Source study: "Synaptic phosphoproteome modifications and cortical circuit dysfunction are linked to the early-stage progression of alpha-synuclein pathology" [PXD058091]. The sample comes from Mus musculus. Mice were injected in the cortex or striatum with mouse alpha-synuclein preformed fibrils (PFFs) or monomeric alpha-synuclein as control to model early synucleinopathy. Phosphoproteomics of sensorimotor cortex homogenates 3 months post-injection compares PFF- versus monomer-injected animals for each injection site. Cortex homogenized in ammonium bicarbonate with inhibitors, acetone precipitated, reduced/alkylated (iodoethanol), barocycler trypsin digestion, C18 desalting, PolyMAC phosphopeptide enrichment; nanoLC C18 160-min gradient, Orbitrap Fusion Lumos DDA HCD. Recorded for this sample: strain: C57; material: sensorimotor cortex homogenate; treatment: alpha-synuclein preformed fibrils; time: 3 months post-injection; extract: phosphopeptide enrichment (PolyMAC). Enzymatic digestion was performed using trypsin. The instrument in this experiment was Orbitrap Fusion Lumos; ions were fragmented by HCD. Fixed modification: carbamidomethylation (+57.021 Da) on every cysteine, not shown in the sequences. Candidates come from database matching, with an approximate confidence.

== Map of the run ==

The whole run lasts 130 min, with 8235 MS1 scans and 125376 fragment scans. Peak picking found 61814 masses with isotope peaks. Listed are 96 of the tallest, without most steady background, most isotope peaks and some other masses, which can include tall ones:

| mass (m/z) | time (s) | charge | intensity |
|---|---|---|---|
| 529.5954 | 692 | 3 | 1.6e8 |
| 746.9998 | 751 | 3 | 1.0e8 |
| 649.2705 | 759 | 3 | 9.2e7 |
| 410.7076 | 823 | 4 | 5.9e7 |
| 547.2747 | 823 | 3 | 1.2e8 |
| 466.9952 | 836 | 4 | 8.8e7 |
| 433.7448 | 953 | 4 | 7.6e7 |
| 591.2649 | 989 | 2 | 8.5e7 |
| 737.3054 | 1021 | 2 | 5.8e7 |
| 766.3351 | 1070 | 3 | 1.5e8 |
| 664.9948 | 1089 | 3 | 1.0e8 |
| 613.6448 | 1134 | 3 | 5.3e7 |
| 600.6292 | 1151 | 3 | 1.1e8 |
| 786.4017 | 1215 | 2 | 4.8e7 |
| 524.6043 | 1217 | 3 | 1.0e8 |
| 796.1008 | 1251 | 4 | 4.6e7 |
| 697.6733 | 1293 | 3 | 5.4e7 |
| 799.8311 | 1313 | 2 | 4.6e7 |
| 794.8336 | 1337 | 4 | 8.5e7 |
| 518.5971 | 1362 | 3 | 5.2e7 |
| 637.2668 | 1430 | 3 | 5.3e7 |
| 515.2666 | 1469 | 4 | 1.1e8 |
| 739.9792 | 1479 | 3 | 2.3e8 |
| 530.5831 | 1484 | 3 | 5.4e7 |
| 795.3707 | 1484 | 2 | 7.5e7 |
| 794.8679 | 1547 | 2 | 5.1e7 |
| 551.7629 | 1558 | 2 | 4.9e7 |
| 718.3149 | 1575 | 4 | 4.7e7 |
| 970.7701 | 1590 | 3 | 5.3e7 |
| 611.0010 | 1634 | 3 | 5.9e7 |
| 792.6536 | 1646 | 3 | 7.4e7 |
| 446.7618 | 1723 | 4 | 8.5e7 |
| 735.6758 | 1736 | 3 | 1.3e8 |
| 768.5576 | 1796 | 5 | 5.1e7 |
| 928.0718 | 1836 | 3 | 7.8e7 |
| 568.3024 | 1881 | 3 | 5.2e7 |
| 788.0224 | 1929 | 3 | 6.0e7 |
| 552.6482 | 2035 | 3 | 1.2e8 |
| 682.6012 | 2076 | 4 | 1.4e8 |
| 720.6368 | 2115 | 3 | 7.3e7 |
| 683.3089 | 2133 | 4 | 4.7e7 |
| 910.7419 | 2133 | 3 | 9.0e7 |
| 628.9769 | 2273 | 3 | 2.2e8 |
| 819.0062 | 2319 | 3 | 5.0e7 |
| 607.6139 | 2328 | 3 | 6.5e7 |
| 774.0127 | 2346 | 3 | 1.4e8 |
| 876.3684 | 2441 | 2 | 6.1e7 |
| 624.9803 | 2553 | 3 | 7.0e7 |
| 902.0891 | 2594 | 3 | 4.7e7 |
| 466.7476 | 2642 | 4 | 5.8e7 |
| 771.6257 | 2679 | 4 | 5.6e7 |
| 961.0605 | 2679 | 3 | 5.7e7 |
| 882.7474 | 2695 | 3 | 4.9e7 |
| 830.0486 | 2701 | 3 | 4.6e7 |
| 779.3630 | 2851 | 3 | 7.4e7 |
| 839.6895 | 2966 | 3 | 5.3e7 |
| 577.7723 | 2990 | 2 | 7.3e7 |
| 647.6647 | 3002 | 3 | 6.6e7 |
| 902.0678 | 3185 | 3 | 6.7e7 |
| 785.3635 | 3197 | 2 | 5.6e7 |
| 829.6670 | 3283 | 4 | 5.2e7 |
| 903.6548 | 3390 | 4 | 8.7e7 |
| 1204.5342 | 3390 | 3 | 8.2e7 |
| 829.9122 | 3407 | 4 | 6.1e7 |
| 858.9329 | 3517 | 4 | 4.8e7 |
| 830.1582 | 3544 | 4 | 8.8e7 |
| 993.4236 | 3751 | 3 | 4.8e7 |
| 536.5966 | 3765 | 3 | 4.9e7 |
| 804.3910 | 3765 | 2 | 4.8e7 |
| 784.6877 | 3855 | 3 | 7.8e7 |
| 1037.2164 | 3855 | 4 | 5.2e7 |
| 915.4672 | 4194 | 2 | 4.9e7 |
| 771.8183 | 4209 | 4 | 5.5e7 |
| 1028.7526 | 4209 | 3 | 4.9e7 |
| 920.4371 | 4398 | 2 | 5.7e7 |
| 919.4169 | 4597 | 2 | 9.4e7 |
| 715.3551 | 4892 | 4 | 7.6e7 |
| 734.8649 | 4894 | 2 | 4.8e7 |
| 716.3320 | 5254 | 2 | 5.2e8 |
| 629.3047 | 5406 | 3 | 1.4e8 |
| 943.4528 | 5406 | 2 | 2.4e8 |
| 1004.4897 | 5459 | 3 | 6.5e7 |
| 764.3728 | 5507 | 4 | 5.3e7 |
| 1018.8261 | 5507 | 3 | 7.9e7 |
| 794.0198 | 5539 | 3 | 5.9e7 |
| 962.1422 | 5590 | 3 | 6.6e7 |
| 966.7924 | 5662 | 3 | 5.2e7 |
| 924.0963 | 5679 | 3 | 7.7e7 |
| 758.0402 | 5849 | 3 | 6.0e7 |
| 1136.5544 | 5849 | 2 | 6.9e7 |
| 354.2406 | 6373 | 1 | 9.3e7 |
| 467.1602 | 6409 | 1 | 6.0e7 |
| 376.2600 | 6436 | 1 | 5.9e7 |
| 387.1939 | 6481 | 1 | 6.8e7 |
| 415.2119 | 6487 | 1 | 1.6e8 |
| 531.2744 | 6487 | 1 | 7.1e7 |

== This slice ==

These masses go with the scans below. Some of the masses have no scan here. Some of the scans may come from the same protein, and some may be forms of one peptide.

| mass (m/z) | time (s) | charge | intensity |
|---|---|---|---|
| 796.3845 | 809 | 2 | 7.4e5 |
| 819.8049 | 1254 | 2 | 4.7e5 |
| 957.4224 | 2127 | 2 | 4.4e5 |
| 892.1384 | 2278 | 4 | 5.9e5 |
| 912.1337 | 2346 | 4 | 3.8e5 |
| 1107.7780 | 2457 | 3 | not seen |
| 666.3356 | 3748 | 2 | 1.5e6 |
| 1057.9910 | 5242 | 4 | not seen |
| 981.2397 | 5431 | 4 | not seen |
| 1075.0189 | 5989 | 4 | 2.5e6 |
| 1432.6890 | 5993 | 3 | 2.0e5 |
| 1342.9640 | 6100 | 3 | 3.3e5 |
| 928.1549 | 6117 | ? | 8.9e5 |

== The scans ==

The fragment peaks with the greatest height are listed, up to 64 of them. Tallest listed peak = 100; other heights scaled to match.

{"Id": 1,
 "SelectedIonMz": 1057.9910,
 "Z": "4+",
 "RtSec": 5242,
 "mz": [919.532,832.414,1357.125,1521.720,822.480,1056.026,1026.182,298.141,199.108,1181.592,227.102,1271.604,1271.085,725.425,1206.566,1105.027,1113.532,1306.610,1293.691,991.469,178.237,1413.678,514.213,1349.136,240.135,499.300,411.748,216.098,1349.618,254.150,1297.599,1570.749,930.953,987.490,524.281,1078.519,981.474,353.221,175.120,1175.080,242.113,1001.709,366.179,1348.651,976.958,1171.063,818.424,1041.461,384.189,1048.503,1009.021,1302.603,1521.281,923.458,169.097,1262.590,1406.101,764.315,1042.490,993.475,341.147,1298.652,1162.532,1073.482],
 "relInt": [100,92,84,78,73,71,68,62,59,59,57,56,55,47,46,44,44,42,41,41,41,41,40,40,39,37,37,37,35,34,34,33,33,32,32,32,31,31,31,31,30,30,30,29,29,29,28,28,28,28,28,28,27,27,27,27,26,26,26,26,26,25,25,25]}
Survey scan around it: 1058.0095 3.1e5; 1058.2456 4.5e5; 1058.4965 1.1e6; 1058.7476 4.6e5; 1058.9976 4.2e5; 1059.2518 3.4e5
Rank 1: VKPEATDSYVSQLTAEADDHLQS(+79.97)PNRDSLYTSMPNLR (0.90)
From: Adhesion G protein-coupled receptor L2 (Adgrl2, Q8JZZ7)
Fragment annotation: 175.120 y(1); 254.150 b(5)-H2O++; 298.141 internal-PEA; 366.179 internal-DHL; 499.300 y(4); 514.213 internal-PEATD; 818.424 y(7); 832.414 y(14)++; 930.953 y(16)-H3PO4++; 981.474 y(8); 987.490 y(17)-H3PO4++; 991.469 b(9); 1056.026 y(18)-H3PO4++; 1105.027 y(18)++; 1113.532 y(19)-H3PO4++; 1162.532 y(19)++; 1171.063 y(20)-H3PO4++; 1181.592 y(10); 1206.566 y(21)-H3PO4++; 1271.085 y(22)-H3PO4++; 1306.610 y(23)-H3PO4++; 1357.125 y(24)-H3PO4++; 1406.101 y(24)++; 1413.678 y(25)-H3PO4++; 1570.749 y(28)-H3PO4++

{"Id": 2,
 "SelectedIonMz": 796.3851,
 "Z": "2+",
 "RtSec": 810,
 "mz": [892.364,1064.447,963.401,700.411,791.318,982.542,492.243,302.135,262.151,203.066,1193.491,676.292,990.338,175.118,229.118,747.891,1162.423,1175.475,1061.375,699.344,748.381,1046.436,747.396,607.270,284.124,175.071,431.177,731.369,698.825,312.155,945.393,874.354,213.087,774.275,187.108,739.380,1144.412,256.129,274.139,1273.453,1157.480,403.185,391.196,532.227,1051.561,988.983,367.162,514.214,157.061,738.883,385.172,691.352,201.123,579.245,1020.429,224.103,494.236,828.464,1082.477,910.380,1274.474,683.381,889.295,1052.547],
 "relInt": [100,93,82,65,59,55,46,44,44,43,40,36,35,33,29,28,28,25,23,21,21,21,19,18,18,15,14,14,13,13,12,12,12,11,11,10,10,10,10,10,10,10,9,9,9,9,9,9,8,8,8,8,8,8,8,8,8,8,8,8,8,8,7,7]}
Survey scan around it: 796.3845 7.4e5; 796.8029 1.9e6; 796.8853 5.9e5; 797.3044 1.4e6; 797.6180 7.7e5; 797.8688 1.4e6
Rank 1: LGASNS(+79.97)PGQPNSVKR (0.70); LGAS(+79.97)NSPGQPNSVKR (0.20)
These differ only in where the modification sits.
From: RNA-binding protein 25 (Rbm25, B2RY56)
Fragment annotation for the leading candidate: 175.118 y(1); 494.236 internal-PGQPN; 683.381 y(6)-NH3; 700.411 y(6); 747.396 prec-H3PO4++; 828.464 y(7); 874.354 b(9)-H2O; 892.364 b(9); 982.542 y(9); 1051.561 y(10)-H3PO4

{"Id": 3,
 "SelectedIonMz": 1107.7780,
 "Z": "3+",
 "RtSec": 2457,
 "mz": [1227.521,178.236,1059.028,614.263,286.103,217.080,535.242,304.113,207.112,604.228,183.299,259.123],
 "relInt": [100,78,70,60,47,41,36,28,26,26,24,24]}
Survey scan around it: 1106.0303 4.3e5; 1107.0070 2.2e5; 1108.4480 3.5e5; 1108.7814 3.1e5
Rank 1: TDSFSNTASS(+79.97)PDATS(+79.97)PTGPLPSDQHQEDSGK (0.20); TDSFSNTAS(+79.97)SPDATS(+79.97)PTGPLPSDQHQEDSGK (0.05); TDSFSNTAS(+79.97)S(+79.97)PDATSPTGPLPSDQHQEDSGK (0.05)
These differ only in where the modification sits.
From: Rho GTPase-activating protein 25 (Arhgap25, Q8BYW1), if the peptide is right
Fragment annotation for the leading candidate: 217.080 b(2); 286.103 b(3)-H2O; 304.113 b(3); 535.242 y(5); 614.263 y(11)++; 1227.521 y(11)

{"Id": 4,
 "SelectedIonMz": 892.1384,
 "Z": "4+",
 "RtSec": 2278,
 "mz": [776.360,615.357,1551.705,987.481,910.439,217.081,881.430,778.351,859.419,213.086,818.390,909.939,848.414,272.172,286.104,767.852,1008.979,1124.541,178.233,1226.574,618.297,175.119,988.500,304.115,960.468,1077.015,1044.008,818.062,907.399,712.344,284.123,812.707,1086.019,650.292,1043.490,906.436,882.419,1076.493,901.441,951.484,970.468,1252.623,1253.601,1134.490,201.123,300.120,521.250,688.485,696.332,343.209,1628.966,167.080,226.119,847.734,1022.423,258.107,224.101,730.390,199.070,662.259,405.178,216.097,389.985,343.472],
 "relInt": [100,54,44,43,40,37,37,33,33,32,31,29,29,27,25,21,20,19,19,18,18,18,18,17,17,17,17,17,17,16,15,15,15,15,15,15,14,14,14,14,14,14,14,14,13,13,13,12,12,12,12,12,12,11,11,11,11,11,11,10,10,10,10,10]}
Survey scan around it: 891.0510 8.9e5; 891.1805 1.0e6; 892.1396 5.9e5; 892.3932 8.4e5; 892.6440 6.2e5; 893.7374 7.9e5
Rank 1: TDSFSNTASSPDATS(+79.97)PTGPLPSDQHQEDSGKAPR (0.55); TDSFSNTASS(+79.97)PDATSPTGPLPSDQHQEDSGKAPR (0.20); TDSFSNTAS(+79.97)SPDATSPTGPLPSDQHQEDSGKAPR (0.05); TDSFS(+79.97)NTASSPDATSPTGPLPSDQHQEDSGKAPR (0.05)
These differ only in where the modification sits.
From: Rho GTPase-activating protein 25 (Arhgap25, Q8BYW1)
Fragment annotation for the leading candidate: 175.119 y(1); 199.070 b(2)-H2O; 213.086 internal-PD; 216.097 internal-NT; 217.081 b(2); 258.107 internal-QE; 272.172 y(2); 284.123 internal-PDA; 286.104 b(3)-H2O; 300.120 internal-SPD; 304.115 b(3); 343.209 y(3); 615.357 y(6); 618.297 y(11)-NH3++; 730.390 y(7); 767.852 y(14)-NH3++; 776.360 y(14)++; 859.419 y(8); 881.430 y(16)++; 901.441 y(17)-NH3++; 909.939 y(17)++; 910.439 y(17)++ iso1; 960.468 y(18)++; 970.468 y(9)-NH3; 987.481 y(9); 1008.979 y(19)++; 1043.490 y(20)-H3PO4++; 1124.541 y(10); 1134.490 y(21)-NH3++; 1252.623 y(11); 1551.705 y(14)

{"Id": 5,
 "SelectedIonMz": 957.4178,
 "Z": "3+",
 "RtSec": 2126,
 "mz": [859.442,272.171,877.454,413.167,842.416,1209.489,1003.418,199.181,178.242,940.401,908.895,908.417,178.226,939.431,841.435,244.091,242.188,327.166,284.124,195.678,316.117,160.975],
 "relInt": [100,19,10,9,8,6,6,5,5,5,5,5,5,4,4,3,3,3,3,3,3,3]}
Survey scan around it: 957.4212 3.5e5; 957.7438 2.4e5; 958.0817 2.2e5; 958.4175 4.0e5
Rank 1: DAPEM(+15.99)AAQSPCSVPSQGSN(+0.98)PSFFSTPR as its M+1 isotope (0.15); DAPEM(+15.99)AAQ(+0.98)SPCSVPSQGSNPSFFSTPR as its M+1 isotope (0.15); DAPEM(+15.99)AAQSPCSVPSQ(+0.98)GSNPSFFSTPR as its M+1 isotope (0.10); DAPEM(+15.99)AAQSPCSVPSQGSNPSFFSTPR as its M+2 isotope (0.05)
The extra dalton could be deamidation or an isotope peak.
From: Rho GTPase-activating protein 33 (Arhgap33, Q80YF9), if the peptide is right
Fragment annotation for the leading candidate: 272.171 y(2); 284.124 b(3); 413.167 b(4); 841.435 y(7)

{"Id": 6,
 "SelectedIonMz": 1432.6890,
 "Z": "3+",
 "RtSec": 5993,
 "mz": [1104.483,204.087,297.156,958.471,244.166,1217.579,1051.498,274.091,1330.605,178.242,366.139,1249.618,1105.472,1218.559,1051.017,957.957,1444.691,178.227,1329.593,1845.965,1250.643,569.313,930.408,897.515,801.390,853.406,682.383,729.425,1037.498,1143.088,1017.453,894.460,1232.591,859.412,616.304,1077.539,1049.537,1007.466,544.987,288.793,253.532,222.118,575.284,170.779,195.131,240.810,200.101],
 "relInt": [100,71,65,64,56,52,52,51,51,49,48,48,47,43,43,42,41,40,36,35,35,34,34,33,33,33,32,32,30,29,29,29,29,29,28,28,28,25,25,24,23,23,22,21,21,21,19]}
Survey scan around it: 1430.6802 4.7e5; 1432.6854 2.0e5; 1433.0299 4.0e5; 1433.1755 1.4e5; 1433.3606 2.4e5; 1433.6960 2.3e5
Rank 1: LRTESIEEHAT(+79.97)PNSAPAQWPGVSSLINLLSSAQDEDQPK (0.30); LRTES(+79.97)IEEHATPNSAPAQWPGVSSLINLLSSAQDEDQPK (0.30); LRT(+79.97)ESIEEHATPNSAPAQWPGVSSLINLLSSAQDEDQPK (0.15); LRTESIEEHATPNS(+79.97)APAQWPGVSSLINLLSSAQDEDQPK (0.15)
These differ only in where the modification sits.
From: DmX-like protein 2 (Dmxl2, Q8BPN8)
Fragment annotation for the leading candidate: 200.101 internal-AQ; 244.166 y(2); 297.156 internal-PAQ; 569.313 b(5)-H2O; 575.284 b(10)-NH3++; 616.304 y(5); 682.383 b(6)-H2O; 930.408 y(8); 957.957 b(18)-H3PO4++; 958.471 b(8); 1017.453 y(9); 1049.537 y(20)++; 1051.017 b(19)-H3PO4++; 1077.539 b(9)-H2O; 1104.483 y(10); 1217.579 y(11); 1249.618 b(11)-H3PO4; 1329.593 b(11)-H2O; 1330.605 b(11)-H2O iso1; 1444.691 y(13)

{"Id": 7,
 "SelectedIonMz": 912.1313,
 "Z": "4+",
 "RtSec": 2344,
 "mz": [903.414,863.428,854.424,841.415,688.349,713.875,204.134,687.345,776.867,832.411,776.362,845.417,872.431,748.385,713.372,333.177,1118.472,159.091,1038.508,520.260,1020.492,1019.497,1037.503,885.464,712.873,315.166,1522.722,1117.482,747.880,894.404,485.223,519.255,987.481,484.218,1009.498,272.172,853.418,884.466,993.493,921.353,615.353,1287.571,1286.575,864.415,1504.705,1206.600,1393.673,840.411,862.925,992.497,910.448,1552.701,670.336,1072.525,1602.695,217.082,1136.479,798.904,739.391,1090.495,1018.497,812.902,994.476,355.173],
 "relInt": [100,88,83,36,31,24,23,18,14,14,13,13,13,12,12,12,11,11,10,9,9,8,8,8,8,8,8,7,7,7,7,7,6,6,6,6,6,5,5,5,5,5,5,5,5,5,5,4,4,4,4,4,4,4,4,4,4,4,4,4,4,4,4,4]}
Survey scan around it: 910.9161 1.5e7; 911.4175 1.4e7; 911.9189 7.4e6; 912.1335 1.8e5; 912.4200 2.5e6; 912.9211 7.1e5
Rank 1: TDSFSNTASS(+79.97)PDATS(+79.97)PTGPLPSDQHQEDSGKAPR (0.10); TDS(+79.97)FSNTASSPDATS(+79.97)PTGPLPSDQHQEDSGKAPR (0.05); TDSFS(+79.97)NTASSPDATS(+79.97)PTGPLPSDQHQEDSGKAPR (0.05)
These differ only in where the modification sits.
From: Rho GTPase-activating protein 25 (Arhgap25, Q8BYW1), if the peptide is right
Fragment annotation for the leading candidate: 217.082 b(2); 272.172 y(2); 615.353 y(6); 776.362 y(14)++; 776.867 y(14)++ iso1; 841.415 y(8)-H2O; 872.431 y(16)-H2O++; 987.481 y(9)

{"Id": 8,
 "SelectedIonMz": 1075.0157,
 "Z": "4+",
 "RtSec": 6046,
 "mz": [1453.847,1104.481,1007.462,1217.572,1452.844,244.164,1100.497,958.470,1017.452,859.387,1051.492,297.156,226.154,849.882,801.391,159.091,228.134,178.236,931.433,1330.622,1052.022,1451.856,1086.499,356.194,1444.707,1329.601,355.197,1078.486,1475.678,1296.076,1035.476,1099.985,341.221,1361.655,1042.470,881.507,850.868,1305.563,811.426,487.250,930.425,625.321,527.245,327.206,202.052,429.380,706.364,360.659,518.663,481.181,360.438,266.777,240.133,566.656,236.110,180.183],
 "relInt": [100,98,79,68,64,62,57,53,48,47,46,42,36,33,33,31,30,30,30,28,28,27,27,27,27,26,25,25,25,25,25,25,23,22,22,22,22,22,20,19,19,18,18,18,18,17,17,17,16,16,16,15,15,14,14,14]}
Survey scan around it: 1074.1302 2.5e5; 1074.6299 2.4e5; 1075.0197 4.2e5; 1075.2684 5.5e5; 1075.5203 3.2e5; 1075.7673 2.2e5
Rank 1: LRTESIEEHAT(+79.97)PNSAPAQWPGVSSLINLLSSAQDEDQPK as its M+1 isotope (0.50); LRTES(+79.97)IEEHATPNSAPAQWPGVSSLINLLSSAQDEDQPK as its M+1 isotope (0.20); LRT(+79.97)ESIEEHATPNSAPAQWPGVSSLINLLSSAQDEDQPK as its M+1 isotope (0.05); LRTESIEEHATPNS(+79.97)APAQWPGVSSLINLLSSAQDEDQPK as its M+1 isotope (0.05)
These differ only in where the modification sits.
From: DmX-like protein 2 (Dmxl2, Q8BPN8)
Fragment annotation for the leading candidate: 159.091 imm. W; 226.154 y(2)-H2O; 240.133 internal-APA; 244.164 y(2); 297.156 internal-PAQ; 341.221 internal-LIN; 355.197 y(3)-NH3; 487.250 y(4); 625.321 b(11)-H3PO4++; 811.426 b(7)-H2O; 849.882 b(15)-H2O++; 859.387 y(7); 930.425 y(8); 931.433 y(8) iso1; 958.470 b(8); 1017.452 y(9); 1099.985 b(19)++; 1104.481 y(10); 1217.572 y(11); 1329.601 b(11)-H2O; 1330.622 y(12); 1361.655 b(25)-NH3++; 1444.707 y(13)

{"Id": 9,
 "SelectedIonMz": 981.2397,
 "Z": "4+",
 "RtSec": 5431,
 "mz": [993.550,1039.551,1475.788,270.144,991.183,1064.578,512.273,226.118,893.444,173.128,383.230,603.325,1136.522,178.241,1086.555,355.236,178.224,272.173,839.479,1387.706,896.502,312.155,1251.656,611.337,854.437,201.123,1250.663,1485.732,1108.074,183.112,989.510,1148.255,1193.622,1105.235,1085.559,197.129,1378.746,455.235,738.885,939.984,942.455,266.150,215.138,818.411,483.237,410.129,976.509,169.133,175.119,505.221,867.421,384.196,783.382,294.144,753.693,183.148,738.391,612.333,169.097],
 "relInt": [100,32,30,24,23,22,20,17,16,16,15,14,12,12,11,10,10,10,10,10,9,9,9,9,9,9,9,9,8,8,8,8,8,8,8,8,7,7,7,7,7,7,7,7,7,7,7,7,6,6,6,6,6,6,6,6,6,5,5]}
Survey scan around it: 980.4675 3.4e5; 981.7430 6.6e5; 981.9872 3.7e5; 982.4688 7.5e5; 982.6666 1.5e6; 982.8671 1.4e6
Rank 1: SLS(+79.97)LEVGGEPVGTSGSGIHPPSLAHPGAWAPGPPPYLPR (0.65); S(+79.97)LSLEVGGEPVGTSGSGIHPPSLAHPGAWAPGPPPYLPR (0.15)
These differ only in where the modification sits.
From: Rho GTPase-activating protein 33 (Arhgap33, Q80YF9), if the peptide is right
Fragment annotation for the leading candidate: 169.097 internal-AP; 169.133 internal-PV-CO; 173.128 a(2); 175.119 y(1); 183.112 b(2)-H2O; 197.129 internal-PV; 201.123 b(2); 226.118 internal-PGA; 266.150 y(4)-NH3++; 270.144 b(3)-H3PO4; 272.173 y(2); 383.230 b(4)-H3PO4; 410.129 internal-S(+79.97)LE; 483.237 internal-PGAWA; 512.273 b(5)-H3PO4; 603.325 internal-PPSLAH; 611.337 b(6)-H3PO4; 738.391 y(14)++; 738.885 y(14)++ iso1; 839.479 y(7); 854.437 b(9)-H3PO4; 896.502 y(8); 976.509 y(9)-NH3; 993.550 y(9); 1039.551 y(20)++; 1064.578 y(10); 1108.074 y(21)++; 1250.663 y(11); 1251.656 y(11) iso1; 1378.746 y(13); 1387.706 y(28)++; 1475.788 y(14)

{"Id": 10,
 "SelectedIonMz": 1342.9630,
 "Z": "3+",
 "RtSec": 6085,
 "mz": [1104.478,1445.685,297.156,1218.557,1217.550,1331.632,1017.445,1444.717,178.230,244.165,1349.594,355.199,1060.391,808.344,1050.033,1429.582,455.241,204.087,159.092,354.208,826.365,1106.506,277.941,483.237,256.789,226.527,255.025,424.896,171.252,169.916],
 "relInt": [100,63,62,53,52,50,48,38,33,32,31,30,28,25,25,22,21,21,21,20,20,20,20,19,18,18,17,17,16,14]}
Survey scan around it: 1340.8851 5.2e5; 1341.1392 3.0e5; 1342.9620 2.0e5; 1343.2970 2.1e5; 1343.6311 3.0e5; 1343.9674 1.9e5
Rank 1: TESIEEHAT(+79.97)PNSAPAQWPGVSSLINLLSSAQDEDQPK (0.40); TES(+79.97)IEEHATPNSAPAQWPGVSSLINLLSSAQDEDQPK (0.10)
These differ only in where the modification sits.
From: DmX-like protein 2 (Dmxl2, Q8BPN8), if the peptide is right
Fragment annotation for the leading candidate: 159.092 imm. W; 244.165 y(2); 297.156 internal-PAQ; 355.199 y(3)-NH3; 483.237 internal-PAQW; 808.344 b(15)++; 826.365 b(7); 1017.445 y(9); 1060.391 b(9)-H2O; 1104.478 y(10); 1217.550 y(11); 1218.557 y(11) iso1; 1349.594 b(13)-H3PO4; 1429.582 b(13)-H2O; 1444.717 y(13)

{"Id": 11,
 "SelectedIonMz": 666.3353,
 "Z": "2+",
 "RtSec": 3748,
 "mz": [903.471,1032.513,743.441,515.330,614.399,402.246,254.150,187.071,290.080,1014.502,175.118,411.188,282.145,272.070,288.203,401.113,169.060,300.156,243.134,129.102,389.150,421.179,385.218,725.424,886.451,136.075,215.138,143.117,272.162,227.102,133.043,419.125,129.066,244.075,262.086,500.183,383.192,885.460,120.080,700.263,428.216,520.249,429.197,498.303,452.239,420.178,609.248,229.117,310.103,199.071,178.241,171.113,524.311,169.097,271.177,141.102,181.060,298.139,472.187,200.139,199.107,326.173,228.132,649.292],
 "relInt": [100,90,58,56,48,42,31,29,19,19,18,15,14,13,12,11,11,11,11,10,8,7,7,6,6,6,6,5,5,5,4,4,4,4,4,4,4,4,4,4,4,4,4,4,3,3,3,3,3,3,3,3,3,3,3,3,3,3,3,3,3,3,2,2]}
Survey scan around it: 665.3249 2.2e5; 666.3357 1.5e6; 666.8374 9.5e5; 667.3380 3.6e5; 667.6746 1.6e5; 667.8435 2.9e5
Rank 1: EGIECEVINLR (0.99)
From: Pyruvate dehydrogenase E1 component subunit beta, mitochondrial (Pdhb, Q9D051)
Fragment annotation: 133.043 imm. C(cam); 143.117 internal-GI-CO; 169.060 b(2)-H2O; 171.113 internal-GI; 175.118 y(1); 187.071 b(2); 200.139 internal-IN-CO; 215.138 internal-IE-CO; 228.132 internal-IN; 229.117 internal-EV; 243.134 internal-IE; 262.086 internal-EC-CO; 271.177 y(2)-NH3; 272.070 internal-EC-H2O; 272.162 a(3); 282.145 b(3)-H2O; 288.203 y(2); 290.080 internal-EC; 300.156 b(3); 385.218 y(3)-NH3; 389.150 internal-CEV; 401.113 internal-ECE-H2O; 402.246 y(3); 411.188 b(4)-H2O; 419.125 internal-ECE; 429.197 b(4); 452.239 y(7)++; 498.303 y(4)-NH3; 515.330 y(4); 614.399 y(5); 700.263 b(6)-H2O; 725.424 y(6)-H2O; 743.441 y(6); 885.460 y(7)-H2O; 886.451 y(7)-NH3; 903.471 y(7); 1014.502 y(8)-H2O; 1032.513 y(8)

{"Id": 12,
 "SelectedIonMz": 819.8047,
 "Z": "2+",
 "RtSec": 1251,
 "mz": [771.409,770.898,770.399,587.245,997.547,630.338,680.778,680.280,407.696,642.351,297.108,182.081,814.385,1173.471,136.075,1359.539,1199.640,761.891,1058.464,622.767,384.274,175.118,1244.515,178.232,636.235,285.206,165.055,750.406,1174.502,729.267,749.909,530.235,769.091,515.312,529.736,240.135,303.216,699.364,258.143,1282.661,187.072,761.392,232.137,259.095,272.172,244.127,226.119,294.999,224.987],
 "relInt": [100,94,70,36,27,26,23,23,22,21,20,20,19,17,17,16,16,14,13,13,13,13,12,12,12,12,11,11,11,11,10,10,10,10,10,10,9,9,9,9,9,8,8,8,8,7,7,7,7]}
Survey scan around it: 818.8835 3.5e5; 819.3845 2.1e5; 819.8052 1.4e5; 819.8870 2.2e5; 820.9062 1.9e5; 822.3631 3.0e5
Rank 1: RKVMDS(+79.97)DEDDADY (0.99)
From: Programmed cell death protein 5 (Pdcd5, P56812)
Fragment annotation: 136.075 imm. Y; 182.081 y(1); 285.206 b(2); 297.108 y(2); 384.274 b(3); 407.696 b(7)-H3PO4++; 515.312 b(4); 529.736 b(9)-H3PO4++; 530.235 b(9)-H3PO4++ iso1; 587.245 b(10)-H3PO4++; 622.767 b(11)-H3PO4++; 630.338 b(5); 636.235 b(10)++; 680.280 b(12)-H3PO4++; 680.778 b(12)-H3PO4++ iso1; 699.364 b(6)-H3PO4; 729.267 b(12)++; 814.385 b(7)-H3PO4; 1058.464 b(9)-H3PO4; 1173.471 b(10)-H3PO4; 1244.515 b(11)-H3PO4; 1359.539 b(12)-H3PO4

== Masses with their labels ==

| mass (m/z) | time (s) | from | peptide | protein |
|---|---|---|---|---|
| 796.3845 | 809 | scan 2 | LGASNS(+79.97)PGQPNSVKR (site uncertain) | Rbm25 |
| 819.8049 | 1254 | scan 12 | RKVMDS(+79.97)DEDDADY | Pdcd5 |
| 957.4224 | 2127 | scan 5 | DAPEM(+15.99)AAQSPCSVPSQGSN(+0.98)PSFFSTPR as its M+1 isotope (only a guess) | Arhgap33, if the peptide is right |
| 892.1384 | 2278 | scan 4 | TDSFSNTASSPDATS(+79.97)PTGPLPSDQHQEDSGKAPR (site uncertain) | Arhgap25 |
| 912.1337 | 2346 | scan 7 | TDSFSNTASS(+79.97)PDATS(+79.97)PTGPLPSDQHQEDSGKAPR (only a guess) | Arhgap25, if the peptide is right |
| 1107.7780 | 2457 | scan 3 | TDSFSNTASS(+79.97)PDATS(+79.97)PTGPLPSDQHQEDSGK (only a guess) | Arhgap25, if the peptide is right |
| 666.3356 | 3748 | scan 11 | EGIECEVINLR | Pdhb |
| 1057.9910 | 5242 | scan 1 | VKPEATDSYVSQLTAEADDHLQS(+79.97)PNRDSLYTSMPNLR | Adgrl2 |
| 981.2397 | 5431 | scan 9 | SLS(+79.97)LEVGGEPVGTSGSGIHPPSLAHPGAWAPGPPPYLPR (uncertain) | Arhgap33, if the peptide is right |
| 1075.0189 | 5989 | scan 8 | LRTESIEEHAT(+79.97)PNSAPAQWPGVSSLINLLSSAQDEDQPK as its M+1 isotope (site uncertain) | Dmxl2 |
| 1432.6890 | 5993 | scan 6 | LRTESIEEHAT(+79.97)PNSAPAQWPGVSSLINLLSSAQDEDQPK (site uncertain) | Dmxl2 |
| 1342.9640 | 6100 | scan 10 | TESIEEHAT(+79.97)PNSAPAQWPGVSSLINLLSSAQDEDQPK (only a guess) | Dmxl2, if the peptide is right |
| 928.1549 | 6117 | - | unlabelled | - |